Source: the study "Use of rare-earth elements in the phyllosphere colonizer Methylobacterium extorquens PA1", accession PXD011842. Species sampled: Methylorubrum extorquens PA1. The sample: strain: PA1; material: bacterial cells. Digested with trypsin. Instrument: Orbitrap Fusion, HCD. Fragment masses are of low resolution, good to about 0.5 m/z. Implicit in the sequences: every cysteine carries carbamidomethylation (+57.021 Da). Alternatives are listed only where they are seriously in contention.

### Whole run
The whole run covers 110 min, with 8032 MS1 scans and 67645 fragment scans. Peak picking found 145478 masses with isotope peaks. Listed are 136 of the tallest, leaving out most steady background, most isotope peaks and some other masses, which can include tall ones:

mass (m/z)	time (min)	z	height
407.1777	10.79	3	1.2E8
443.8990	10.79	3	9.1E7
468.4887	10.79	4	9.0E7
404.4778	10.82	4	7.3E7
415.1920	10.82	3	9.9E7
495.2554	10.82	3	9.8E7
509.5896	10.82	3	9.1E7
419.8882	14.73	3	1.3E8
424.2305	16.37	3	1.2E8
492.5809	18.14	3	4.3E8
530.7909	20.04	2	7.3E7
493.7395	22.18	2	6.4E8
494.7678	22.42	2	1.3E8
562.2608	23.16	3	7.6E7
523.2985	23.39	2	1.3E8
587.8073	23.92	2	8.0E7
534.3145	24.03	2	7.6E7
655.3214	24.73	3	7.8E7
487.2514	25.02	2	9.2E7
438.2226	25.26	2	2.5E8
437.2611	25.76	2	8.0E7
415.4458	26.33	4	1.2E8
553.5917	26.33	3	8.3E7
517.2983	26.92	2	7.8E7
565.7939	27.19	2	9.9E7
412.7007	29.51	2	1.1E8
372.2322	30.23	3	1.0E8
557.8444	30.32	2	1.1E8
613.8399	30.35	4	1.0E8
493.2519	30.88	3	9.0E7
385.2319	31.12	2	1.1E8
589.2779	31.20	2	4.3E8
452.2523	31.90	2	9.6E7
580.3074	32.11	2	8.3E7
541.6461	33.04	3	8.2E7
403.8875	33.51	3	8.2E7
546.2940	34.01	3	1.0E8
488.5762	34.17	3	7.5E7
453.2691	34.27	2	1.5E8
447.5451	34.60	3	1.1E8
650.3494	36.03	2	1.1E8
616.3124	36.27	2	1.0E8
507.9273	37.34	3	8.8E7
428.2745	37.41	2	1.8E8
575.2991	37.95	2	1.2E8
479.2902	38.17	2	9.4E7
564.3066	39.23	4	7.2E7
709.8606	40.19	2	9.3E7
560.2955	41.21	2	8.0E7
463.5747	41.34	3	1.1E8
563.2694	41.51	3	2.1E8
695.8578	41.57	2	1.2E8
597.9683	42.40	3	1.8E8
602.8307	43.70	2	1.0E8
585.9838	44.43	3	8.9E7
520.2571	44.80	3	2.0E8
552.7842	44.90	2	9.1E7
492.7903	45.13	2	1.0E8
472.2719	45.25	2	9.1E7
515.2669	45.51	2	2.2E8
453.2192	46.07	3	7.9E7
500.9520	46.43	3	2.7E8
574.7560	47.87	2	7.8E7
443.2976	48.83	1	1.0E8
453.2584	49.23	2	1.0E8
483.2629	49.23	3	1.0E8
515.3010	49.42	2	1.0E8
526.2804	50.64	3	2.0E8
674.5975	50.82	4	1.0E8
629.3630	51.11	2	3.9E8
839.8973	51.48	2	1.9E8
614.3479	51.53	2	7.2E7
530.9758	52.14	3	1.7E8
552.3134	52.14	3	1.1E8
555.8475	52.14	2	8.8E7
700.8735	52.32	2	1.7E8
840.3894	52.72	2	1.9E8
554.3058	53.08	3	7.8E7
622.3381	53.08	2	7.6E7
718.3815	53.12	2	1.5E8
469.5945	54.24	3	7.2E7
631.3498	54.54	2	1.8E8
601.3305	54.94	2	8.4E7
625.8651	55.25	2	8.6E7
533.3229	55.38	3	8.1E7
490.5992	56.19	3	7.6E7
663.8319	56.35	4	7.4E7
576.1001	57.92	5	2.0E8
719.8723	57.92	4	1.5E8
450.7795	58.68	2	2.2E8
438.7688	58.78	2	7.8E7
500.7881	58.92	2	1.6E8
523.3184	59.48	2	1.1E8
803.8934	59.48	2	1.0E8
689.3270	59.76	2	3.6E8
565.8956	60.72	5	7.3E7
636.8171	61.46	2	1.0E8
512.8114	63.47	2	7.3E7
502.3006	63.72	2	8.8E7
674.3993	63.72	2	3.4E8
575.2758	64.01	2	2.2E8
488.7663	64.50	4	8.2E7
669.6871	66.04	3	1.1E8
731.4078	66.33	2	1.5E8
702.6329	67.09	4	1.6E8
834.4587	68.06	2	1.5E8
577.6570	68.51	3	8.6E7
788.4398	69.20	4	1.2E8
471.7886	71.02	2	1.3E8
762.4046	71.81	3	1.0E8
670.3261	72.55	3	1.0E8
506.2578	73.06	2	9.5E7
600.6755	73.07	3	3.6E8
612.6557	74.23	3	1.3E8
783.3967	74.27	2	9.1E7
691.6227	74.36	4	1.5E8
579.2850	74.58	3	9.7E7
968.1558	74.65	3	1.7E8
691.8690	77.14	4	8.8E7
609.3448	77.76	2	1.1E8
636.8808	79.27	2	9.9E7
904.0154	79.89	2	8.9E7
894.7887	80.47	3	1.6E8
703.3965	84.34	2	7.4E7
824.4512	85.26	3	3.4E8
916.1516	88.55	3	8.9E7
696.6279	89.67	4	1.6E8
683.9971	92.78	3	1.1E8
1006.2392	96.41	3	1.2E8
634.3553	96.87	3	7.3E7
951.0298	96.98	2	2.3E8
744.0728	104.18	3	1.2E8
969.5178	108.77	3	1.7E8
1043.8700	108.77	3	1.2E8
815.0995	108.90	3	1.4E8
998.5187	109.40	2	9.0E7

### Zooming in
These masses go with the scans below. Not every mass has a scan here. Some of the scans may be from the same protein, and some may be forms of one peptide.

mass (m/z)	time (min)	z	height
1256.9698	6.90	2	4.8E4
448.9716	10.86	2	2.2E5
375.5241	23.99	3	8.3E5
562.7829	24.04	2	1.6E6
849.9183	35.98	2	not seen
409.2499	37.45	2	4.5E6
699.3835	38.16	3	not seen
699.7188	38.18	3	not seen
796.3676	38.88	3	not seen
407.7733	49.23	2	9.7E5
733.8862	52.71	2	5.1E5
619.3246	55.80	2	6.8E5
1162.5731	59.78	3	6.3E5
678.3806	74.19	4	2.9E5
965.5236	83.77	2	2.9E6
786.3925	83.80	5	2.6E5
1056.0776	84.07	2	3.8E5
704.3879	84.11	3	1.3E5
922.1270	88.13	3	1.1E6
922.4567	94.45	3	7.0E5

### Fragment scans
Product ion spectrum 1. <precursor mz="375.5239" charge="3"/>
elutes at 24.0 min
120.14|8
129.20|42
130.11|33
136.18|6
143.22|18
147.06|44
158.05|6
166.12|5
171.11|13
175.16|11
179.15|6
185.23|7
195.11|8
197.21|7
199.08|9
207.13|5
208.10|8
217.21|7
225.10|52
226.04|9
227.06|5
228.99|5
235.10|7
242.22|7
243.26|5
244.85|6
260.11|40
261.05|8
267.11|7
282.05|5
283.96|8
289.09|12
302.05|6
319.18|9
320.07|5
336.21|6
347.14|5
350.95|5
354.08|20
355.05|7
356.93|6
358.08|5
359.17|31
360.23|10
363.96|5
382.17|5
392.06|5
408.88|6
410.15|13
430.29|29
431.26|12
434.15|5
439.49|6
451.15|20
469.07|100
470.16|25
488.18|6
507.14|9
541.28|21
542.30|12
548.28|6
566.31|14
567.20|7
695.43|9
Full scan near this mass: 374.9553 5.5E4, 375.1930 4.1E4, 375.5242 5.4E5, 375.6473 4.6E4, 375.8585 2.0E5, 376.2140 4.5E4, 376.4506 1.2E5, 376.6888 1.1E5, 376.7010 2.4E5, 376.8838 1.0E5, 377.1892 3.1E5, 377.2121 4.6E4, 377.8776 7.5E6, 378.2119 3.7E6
Labelled peaks: y1 147.06, y2 260.11, y3 359.17, y4 430.29, b2 225.10, b3 354.08, b4 469.07, b5 566.31, b5 2+ 283.96, y5-H2O 541.28, b4-H2O or y8 2+ 451.15, y3 M+1 360.23, y4 M+1 431.26, b4 M+1 470.16, b5 M+1 567.20
Top hit: SHEDPEAVLK - 0.99
Source protein: Diacylglycerol kinase (dmrA, A0A1S1P1D0, Methylorubrum extorquens)

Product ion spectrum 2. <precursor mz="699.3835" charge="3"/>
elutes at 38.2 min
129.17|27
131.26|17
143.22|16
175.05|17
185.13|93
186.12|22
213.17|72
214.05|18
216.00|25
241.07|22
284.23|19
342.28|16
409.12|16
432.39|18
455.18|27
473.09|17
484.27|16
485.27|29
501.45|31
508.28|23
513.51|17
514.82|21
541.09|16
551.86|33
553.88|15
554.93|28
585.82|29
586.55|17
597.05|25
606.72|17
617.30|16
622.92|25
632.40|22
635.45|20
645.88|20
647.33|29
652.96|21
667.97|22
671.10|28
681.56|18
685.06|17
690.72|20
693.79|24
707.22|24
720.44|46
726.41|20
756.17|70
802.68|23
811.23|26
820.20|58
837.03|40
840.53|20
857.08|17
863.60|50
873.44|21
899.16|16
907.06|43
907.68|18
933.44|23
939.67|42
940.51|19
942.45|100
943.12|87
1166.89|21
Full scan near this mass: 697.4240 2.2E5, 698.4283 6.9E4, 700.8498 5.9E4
Labelled peaks: y4 485.27, y8 939.67, y13 2+ 685.06, y14 2+ 720.44, y15 2+ 756.17, y16 2+ 820.20, y17 2+ 863.60, y18 2+ 907.06, y19 2+ 942.45, b2 213.17, b3 284.23, y1-H2O 129.17, a2 185.13, y8 M+1 940.51
Top hit: LVASSQAASDGGLPTKQPQIK - 0.99
Source protein: LEPR-XLL domain-containing protein (KEC54_13515, A0AAX3WLL8, Methylorubrum extorquens)

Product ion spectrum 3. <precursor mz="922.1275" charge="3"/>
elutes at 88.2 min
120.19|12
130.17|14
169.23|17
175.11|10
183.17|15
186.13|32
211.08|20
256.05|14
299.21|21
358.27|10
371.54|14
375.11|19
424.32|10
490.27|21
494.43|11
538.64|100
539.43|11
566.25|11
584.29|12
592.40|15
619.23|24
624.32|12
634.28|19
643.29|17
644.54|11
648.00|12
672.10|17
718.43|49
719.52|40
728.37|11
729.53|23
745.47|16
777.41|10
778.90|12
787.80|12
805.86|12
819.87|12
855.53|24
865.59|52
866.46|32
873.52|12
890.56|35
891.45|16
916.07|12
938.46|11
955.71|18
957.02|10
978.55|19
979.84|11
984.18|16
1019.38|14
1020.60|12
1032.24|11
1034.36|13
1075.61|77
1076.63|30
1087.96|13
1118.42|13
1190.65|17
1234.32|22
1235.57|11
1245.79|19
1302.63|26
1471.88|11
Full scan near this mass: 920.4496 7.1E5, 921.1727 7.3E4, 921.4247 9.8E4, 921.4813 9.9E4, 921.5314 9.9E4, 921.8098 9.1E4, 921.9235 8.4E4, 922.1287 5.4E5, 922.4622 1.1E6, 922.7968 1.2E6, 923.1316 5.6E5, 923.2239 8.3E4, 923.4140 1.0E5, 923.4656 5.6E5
Labelled peaks: y1 175.11, y4 490.27, y5 619.23, y6 718.43, y7 865.59, y8 978.55, y9 1075.61, y9 2+ 538.64, y10 1190.65, b2 186.13, b3 299.21, b8 777.41, b9 890.56, b10 2+ 494.43, b12 1302.63, y3-NH3 358.27, b6-NH3 566.25, b9-NH3 873.52, b15-H2O 2+ 778.90, b14-H2O 2+ or y19 3+ 728.37, imm. F 120.19, y7 M+1 866.46, b9 M+1 891.45, y9 M+1 1076.63
Top hit: GQLGLNGHLPWEGNTDPLFVEDVTR - 0.99
Source protein: Diacylglycerol kinase (dmrA, A0A1S1P1D0, Methylorubrum extorquens)

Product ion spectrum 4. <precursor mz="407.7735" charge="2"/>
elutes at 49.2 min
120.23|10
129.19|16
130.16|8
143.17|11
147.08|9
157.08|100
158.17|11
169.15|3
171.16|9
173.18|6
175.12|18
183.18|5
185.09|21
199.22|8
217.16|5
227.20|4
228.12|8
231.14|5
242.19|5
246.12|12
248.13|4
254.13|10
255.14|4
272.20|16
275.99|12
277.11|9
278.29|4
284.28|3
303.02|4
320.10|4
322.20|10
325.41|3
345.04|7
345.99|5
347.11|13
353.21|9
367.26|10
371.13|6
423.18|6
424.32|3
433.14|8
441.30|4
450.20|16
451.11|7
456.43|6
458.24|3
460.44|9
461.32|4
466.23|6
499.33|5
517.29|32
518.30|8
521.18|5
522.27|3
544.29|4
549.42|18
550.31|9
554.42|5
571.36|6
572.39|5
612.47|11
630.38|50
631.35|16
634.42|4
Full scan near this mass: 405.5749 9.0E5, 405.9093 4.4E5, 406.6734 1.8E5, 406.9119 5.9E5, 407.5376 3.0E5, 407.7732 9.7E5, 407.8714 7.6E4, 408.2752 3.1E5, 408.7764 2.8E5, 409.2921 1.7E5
Labelled peaks: y1 147.08, y2 246.12, y3 347.11, y5 517.29, y6 630.38, b2 185.09, y2-H2O 228.12, y5-H2O 499.33, b5-H2O 450.20, a2 157.08, y5 M+1 518.30, y6 M+1 631.35
Top hit: AIIGLTVK - 0.95
Source protein: Thiamine-phosphate synthase (thiE, A0A2N9AJC4, Methylorubrum extorquens)

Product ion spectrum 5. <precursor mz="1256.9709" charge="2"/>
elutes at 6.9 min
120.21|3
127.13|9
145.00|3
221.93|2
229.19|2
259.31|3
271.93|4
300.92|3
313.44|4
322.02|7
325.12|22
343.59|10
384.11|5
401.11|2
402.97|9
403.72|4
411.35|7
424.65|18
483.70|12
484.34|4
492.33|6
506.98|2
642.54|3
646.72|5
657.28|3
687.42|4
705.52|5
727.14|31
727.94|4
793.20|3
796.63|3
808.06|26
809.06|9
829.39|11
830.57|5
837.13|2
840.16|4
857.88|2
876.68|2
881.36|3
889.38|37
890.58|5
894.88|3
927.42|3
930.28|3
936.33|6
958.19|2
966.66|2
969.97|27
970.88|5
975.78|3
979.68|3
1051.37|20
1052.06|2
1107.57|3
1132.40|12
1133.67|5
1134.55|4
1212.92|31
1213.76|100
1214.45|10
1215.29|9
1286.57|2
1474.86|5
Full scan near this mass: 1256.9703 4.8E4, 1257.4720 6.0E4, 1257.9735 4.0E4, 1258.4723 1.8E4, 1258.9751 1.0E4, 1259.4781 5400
Labelled peaks: none made
Top hit: no reliable match

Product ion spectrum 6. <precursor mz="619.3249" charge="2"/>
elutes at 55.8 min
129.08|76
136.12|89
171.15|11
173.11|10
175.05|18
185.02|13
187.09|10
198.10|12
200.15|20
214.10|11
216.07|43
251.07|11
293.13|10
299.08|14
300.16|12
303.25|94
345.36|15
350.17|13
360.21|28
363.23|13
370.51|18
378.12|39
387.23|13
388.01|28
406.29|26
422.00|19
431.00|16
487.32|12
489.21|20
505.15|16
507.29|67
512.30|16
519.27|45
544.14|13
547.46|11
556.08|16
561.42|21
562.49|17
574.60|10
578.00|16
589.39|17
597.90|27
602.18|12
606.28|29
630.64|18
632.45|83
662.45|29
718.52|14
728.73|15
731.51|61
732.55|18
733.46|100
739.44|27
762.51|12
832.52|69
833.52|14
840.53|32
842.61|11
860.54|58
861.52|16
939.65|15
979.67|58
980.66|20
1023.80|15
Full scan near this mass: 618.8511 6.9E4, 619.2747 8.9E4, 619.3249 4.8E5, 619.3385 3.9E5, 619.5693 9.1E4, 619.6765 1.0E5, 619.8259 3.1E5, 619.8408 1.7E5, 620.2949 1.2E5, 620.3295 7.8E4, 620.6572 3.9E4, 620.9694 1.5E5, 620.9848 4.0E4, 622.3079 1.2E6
Labelled peaks: y1 175.05, y6 739.44, y7 840.53, y8 939.65, b2 129.08, b3 200.15, b8 733.46, y4-H2O 487.32, a9 762.51
Top hit: AGAVVTFSGLCR - 0.95
Source protein: Molybdopterin synthase catalytic subunit (moaE, A0A1P8QWI6, Methylorubrum extorquens)

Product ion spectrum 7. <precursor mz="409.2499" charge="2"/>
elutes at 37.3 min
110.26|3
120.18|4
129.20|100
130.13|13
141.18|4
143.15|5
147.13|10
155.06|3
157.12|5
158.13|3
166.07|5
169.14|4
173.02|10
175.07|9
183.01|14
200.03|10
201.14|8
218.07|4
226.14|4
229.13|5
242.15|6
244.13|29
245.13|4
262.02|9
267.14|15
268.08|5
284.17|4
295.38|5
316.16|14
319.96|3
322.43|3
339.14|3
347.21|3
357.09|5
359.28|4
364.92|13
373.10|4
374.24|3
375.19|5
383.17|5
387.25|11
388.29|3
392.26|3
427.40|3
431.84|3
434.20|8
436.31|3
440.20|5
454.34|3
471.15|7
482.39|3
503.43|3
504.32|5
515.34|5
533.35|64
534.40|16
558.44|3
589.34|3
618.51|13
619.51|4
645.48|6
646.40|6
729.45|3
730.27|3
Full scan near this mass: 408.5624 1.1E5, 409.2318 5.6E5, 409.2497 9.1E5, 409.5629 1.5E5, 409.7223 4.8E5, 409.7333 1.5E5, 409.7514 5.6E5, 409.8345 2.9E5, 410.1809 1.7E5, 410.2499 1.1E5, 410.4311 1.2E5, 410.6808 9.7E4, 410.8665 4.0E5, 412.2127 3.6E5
Labelled peaks: none made
Top hit: no confident match

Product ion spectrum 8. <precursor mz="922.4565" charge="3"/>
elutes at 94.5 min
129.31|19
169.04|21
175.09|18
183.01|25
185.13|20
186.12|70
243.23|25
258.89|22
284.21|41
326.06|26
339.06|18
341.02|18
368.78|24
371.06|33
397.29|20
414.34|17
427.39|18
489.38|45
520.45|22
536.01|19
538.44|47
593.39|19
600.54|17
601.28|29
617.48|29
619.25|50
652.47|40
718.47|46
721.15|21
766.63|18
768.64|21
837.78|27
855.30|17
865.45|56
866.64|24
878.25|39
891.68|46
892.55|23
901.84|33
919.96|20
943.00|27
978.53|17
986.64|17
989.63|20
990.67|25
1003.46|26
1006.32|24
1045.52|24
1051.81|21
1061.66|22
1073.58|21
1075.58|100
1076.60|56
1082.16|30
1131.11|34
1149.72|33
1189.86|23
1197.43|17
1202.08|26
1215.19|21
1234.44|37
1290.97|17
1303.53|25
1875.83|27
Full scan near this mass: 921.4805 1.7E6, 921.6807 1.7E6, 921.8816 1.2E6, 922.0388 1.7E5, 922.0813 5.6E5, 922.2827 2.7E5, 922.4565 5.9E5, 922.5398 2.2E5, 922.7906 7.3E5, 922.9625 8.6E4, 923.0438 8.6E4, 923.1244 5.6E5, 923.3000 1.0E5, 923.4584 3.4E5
Against scan 3, this peptide measures about 0.99 Da heavier. Shared peaks include scan 3's b2, y1, y5, y6, y7, y8, y9 and y9 2+.
Labelled peaks: y1 175.09, y5 619.25, y6 718.47, y7 865.45, y8 978.53, y9 1075.58, y9 2+ 538.44, y20 3+ 766.63, y22 2+ 1234.44, y23 2+ 1290.97, b2 186.12, b9 891.68, b12 1303.53, b12 2+ 652.47, y5-H2O 601.28, b2-NH3 169.04, y7 M+1 866.64, b9 M+1 892.55, y9 M+1 1076.60
Top hit: GQLGLN(+0.98)GHLPWEGNTDPLFVEDVTR - 0.80 or another sequence or form - 0.20
Source protein: Diacylglycerol kinase (dmrA, A0A1S1P1D0, Methylorubrum extorquens), if the peptide is right

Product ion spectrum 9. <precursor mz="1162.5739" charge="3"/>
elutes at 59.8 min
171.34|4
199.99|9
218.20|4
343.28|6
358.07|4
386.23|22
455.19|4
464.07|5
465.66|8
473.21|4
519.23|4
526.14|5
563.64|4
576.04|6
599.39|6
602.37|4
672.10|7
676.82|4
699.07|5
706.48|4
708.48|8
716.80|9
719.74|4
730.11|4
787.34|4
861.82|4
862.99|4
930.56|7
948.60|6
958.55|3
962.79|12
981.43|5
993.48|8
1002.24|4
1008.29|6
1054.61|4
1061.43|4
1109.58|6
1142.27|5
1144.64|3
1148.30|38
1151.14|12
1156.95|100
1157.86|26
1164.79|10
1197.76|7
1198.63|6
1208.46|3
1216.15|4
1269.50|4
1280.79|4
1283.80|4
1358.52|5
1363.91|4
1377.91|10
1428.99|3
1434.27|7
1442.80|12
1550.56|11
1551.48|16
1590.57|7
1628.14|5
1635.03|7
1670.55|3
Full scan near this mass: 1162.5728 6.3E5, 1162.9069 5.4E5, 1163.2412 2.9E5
Labelled peaks: none made
Top hit: unassigned

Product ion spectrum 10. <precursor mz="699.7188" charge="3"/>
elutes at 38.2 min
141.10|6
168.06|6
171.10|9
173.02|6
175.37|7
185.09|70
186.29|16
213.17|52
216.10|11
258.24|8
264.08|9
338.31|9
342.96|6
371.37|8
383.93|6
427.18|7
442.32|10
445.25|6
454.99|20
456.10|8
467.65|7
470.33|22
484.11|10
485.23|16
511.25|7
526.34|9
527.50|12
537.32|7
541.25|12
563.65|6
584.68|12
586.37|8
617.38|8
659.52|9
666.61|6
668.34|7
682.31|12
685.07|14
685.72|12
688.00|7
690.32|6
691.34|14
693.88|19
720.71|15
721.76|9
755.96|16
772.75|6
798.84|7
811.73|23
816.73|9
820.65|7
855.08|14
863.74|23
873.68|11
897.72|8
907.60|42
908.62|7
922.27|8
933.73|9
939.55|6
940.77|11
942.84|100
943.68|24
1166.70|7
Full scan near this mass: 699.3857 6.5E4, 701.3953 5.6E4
Labelled peaks: y4 485.23, y8 939.55, y8 2+ 470.33, y11 1166.70, y13 2+ 685.07, y14 2+ 720.71, y15 2+ 755.96, y17 2+ 863.74, y19 2+ 942.84, b2 213.17, b6 586.37, y19-H2O 2+ 933.73, a2 185.09
Top hit: LVASSQAASDGGLPTKQPQIK via the M+1 peak - 0.99
Source protein: LEPR-XLL domain-containing protein (KEC54_13515, A0AAX3WLL8, Methylorubrum extorquens)

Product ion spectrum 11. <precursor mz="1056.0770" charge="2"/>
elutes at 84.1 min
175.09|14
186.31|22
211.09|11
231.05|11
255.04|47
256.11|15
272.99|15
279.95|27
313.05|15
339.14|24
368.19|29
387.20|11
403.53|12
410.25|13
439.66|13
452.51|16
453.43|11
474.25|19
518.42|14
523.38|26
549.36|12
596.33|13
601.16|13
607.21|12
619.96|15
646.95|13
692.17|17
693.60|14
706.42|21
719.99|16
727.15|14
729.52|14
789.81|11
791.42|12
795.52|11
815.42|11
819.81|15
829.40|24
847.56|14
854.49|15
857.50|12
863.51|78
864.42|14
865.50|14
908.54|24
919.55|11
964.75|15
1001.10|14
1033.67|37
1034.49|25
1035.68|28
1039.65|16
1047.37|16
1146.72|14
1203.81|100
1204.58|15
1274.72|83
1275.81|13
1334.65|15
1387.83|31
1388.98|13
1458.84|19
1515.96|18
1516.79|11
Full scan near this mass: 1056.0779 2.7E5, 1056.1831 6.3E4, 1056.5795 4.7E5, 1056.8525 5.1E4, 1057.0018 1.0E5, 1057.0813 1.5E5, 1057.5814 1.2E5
Labelled peaks: y1 175.09, y3 387.20, y4 474.25, y8 847.56, y10 1033.67, y11 1146.72, y12 1203.81, y13 1274.72, y14 1387.83, y15 1458.84, y16 1515.96, y18 2+ 863.51, b2 186.31, b3 272.99, b6 596.33, b10 908.54, b3-H2O 255.04, b4-H2O 368.19, b8-H2O 706.42, p-H2O 2+ 1047.37, y10 M+1 1034.49, y13 M+1 1275.81, y14 M+1 1388.98, y16 M+1 1516.79
Top hit: GQSLPLGAIAGIDASNTASVIR - 0.99
Source protein: Thiamine-phosphate synthase (thiE, A0A2N9AJC4, Methylorubrum extorquens)

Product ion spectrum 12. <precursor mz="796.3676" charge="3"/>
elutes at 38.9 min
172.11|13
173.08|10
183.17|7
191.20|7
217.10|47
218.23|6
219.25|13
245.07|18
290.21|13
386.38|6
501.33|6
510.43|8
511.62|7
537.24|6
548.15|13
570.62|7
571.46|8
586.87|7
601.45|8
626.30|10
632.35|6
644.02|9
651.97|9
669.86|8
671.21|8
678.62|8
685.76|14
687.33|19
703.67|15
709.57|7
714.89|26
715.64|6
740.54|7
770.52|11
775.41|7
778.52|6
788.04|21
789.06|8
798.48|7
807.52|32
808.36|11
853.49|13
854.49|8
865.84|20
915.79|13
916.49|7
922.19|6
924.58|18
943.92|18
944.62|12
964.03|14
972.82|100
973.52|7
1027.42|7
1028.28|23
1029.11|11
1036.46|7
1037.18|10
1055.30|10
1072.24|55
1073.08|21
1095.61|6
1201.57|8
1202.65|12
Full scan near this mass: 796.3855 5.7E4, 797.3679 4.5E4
Labelled peaks: y7 770.52, y13 2+ 671.21, y16 2+ 807.52, y18 2+ 915.79, y19 2+ 943.92, y20 2+ 972.82, y21 2+ 1036.46, y22 2+ 1072.24, b2 245.07, b5 501.33, b15 2+ 703.67, b18 2+ 865.84, y12-H2O 2+ 626.30, y16-H2O 2+ 798.48, y21-H2O 2+ 1027.42, a2 217.10
Top hit: MIAQGGTDGESAETGPDLDRGPGR - 0.90
Source protein: YlxR domain-containing protein (TK0001_3102, A0A2N9AQR4, Methylorubrum extorquens)

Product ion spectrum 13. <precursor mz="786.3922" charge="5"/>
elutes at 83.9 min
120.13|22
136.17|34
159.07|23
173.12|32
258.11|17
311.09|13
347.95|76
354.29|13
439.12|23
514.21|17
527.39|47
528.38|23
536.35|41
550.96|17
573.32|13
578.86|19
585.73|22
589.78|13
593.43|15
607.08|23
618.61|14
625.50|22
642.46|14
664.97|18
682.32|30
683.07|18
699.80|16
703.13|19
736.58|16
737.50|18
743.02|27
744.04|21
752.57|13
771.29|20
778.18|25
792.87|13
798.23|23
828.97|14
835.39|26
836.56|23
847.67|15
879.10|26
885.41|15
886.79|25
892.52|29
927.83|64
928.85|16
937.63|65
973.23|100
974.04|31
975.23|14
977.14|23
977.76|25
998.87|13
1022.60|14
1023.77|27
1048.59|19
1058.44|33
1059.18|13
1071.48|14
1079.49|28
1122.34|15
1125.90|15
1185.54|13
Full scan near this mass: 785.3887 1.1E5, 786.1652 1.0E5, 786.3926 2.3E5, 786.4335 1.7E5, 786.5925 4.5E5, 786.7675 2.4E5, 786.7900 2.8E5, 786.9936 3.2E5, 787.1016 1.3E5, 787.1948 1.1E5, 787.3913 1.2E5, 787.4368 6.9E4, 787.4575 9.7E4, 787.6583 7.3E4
Labelled peaks: y5 527.39, y14 2+ 736.58, y18 2+ 937.63, y19 2+ 973.23, y20 2+ 1022.60, y20 3+ 682.32, y21 2+ 1058.44, y22 2+ 1122.34, b7 885.41, b8 1071.48, b8 2+ 536.35, y18 3+ or y6-NH3 625.50, y6 or b10 2+ 642.46, imm. F 120.13, imm. W 159.07
Top hit: FHNELEDWLVSGEEQAVATTTVAARPAPEHDPAIAR - 0.90
Source protein: MotA/TolQ/ExbB proton channel family protein (KEC54_13260, A0AAX3WLF4, Methylorubrum extorquens)

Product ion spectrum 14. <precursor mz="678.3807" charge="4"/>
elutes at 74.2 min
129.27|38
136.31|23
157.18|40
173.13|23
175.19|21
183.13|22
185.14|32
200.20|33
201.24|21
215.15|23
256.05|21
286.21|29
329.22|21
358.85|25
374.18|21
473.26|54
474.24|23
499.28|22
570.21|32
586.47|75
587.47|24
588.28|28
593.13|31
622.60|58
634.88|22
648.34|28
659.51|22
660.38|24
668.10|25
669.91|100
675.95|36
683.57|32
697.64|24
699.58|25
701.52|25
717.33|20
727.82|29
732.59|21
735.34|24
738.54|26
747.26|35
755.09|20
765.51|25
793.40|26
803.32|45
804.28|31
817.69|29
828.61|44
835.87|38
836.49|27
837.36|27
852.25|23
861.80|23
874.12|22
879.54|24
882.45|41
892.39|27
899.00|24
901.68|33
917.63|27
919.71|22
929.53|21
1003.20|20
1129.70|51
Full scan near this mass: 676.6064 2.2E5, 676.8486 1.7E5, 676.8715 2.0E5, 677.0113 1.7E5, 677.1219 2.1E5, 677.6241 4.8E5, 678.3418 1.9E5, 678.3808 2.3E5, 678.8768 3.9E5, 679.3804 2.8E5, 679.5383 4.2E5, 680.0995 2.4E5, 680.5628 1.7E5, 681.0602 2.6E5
Labelled peaks: y1 175.19, y4 473.26, y5 586.47, y6 699.58, y7 828.61, y13 2+ 747.26, y16 2+ 882.45, y17 2+ 917.63, b2 185.14, b10-H2O 929.53, a2 or y1-H2O 157.18, imm. Y 136.31, y4 M+1 474.24, y5 M+1 587.47
Top hit: LAAAVTDAYAAQAKPPLTQELIAQVR via the M+1 peak - 0.85 or another sequence or form - 0.15
Source protein: Uncharacterized protein (BK022_11205, A0A1S1P7I8, Methylorubrum extorquens)

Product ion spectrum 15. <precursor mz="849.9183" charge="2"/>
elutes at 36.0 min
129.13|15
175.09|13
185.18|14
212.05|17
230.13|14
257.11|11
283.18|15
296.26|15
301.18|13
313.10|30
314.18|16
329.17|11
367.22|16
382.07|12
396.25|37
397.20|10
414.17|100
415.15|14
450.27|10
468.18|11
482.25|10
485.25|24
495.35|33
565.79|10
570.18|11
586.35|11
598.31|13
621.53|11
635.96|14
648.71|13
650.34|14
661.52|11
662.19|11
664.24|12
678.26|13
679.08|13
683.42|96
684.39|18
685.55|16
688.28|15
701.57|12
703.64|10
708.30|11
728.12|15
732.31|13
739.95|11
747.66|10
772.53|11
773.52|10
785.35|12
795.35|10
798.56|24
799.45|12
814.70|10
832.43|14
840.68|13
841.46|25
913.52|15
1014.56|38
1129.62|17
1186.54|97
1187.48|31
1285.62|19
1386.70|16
Labelled peaks: y1 175.09, y5 485.25, y6 586.35, y7 683.42, y8 798.56, y9 913.52, y10 1014.56, y11 1129.62, y12 1186.54, y14 1386.70, b2 185.18, b3 313.10, b6 570.18, b3-NH3 296.26, b5-H2O 495.35, b4-H2O or y4-H2O 396.25, b4 or y4 414.17, y13 or b13 1285.62, y7 M+1 684.39, y8 M+1 799.45, y12 M+1 1187.48
Top hit: LAQTVGDTDDPTAPAAR - 0.99
Source protein: Flagellar hook-associated protein 1 (BK022_25040, A0A1S1NZ14, Methylorubrum extorquens)

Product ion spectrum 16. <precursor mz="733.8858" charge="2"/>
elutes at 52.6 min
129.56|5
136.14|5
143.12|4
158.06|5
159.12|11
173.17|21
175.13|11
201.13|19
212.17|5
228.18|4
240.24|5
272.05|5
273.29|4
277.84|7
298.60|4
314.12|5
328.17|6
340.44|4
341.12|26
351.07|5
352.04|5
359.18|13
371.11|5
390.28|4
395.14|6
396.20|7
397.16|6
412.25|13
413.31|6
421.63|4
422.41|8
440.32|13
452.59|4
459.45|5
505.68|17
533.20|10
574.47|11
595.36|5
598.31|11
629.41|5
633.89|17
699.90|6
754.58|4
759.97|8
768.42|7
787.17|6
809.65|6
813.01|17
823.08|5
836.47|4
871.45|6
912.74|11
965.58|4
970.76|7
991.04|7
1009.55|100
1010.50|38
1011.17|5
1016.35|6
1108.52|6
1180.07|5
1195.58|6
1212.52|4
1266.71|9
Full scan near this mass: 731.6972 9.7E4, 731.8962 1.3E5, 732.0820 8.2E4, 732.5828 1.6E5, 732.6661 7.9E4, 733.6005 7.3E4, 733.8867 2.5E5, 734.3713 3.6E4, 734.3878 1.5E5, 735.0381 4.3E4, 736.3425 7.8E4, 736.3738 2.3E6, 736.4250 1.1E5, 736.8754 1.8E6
Labelled peaks: y1 175.13, y8 1009.55, y8 2+ 505.68, y9 1108.52, y10 1195.58, y10 2+ 598.31, y11 1266.71, y11 2+ 633.89, b2 201.13, b4 359.18, y1-NH3 158.06, b4-H2O 341.12, b5-H2O 440.32, a2 173.17, y8 M+1 1010.50
Top hit: TVASVPEFAFKDR - 0.99
Source protein: Diacylglycerol kinase (dmrA, A0A1S1P1D0, Methylorubrum extorquens)

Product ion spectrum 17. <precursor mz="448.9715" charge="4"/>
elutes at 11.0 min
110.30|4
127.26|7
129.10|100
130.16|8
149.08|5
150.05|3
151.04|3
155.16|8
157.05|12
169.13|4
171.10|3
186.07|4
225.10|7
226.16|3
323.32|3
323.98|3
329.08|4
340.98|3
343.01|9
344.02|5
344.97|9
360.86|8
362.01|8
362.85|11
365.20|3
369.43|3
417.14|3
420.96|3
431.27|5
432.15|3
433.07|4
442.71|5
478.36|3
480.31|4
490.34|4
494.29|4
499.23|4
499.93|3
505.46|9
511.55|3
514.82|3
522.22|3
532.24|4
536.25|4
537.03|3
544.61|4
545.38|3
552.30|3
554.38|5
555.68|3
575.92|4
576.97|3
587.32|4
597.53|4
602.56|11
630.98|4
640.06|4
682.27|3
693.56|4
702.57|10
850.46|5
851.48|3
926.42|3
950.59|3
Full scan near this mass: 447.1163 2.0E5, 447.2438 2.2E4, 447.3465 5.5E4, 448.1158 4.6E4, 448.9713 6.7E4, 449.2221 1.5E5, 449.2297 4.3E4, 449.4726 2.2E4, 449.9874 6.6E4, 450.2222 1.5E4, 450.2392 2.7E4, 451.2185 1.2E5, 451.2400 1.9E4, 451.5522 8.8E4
Labelled peaks: none made
Top hit: no reliable match

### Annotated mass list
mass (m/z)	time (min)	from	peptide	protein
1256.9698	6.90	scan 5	unknown	-
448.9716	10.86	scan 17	unknown	-
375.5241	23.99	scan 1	SHEDPEAVLK	dmrA
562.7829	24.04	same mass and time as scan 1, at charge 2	SHEDPEAVLK	dmrA
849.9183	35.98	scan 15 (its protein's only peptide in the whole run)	LAQTVGDTDDPTAPAAR	Flagellar hook-associated protein 1 (A0A1S1NZ14) (rests on one peptide)
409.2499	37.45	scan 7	unknown	-
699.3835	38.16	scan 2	LVASSQAASDGGLPTKQPQIK	LEPR-XLL domain-containing protein (A0AAX3WLL8)
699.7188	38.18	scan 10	LVASSQAASDGGLPTKQPQIK via the M+1 peak	LEPR-XLL domain-containing protein (A0AAX3WLL8)
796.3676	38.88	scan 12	MIAQGGTDGESAETGPDLDRGPGR	YlxR domain-containing protein (A0A2N9AQR4)
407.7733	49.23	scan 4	AIIGLTVK	thiE
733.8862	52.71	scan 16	TVASVPEFAFKDR	dmrA
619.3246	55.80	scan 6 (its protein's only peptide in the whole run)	AGAVVTFSGLCR	moaE (rests on one peptide)
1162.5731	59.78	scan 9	unknown	-
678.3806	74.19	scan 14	LAAAVTDAYAAQAKPPLTQELIAQVR via the M+1 peak	Uncharacterized protein (A0A1S1P7I8)
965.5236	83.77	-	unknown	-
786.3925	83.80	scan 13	FHNELEDWLVSGEEQAVATTTVAARPAPEHDPAIAR	MotA/TolQ/ExbB proton channel family protein (A0AAX3WLF4)
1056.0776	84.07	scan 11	GQSLPLGAIAGIDASNTASVIR	thiE
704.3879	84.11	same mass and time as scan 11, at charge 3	GQSLPLGAIAGIDASNTASVIR	thiE
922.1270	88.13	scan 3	GQLGLNGHLPWEGNTDPLFVEDVTR	dmrA
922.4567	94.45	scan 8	GQLGLN(+0.98)GHLPWEGNTDPLFVEDVTR (uncertain)	dmrA, if the peptide is right

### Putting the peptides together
- Scans 1, 3 and 16: 3 peptides of Diacylglycerol kinase (dmrA, A0A1S1P1D0, Methylorubrum extorquens). These scans cover residues 14-38, 54-66 and 73-82 of its 135 residues. Scan 8 may belong here too.
- Scans 4 and 11: 2 peptides of Thiamine-phosphate synthase (thiE, A0A2N9AJC4, Methylorubrum extorquens). These scans cover residues 120-127 and 178-199 of its 241 residues.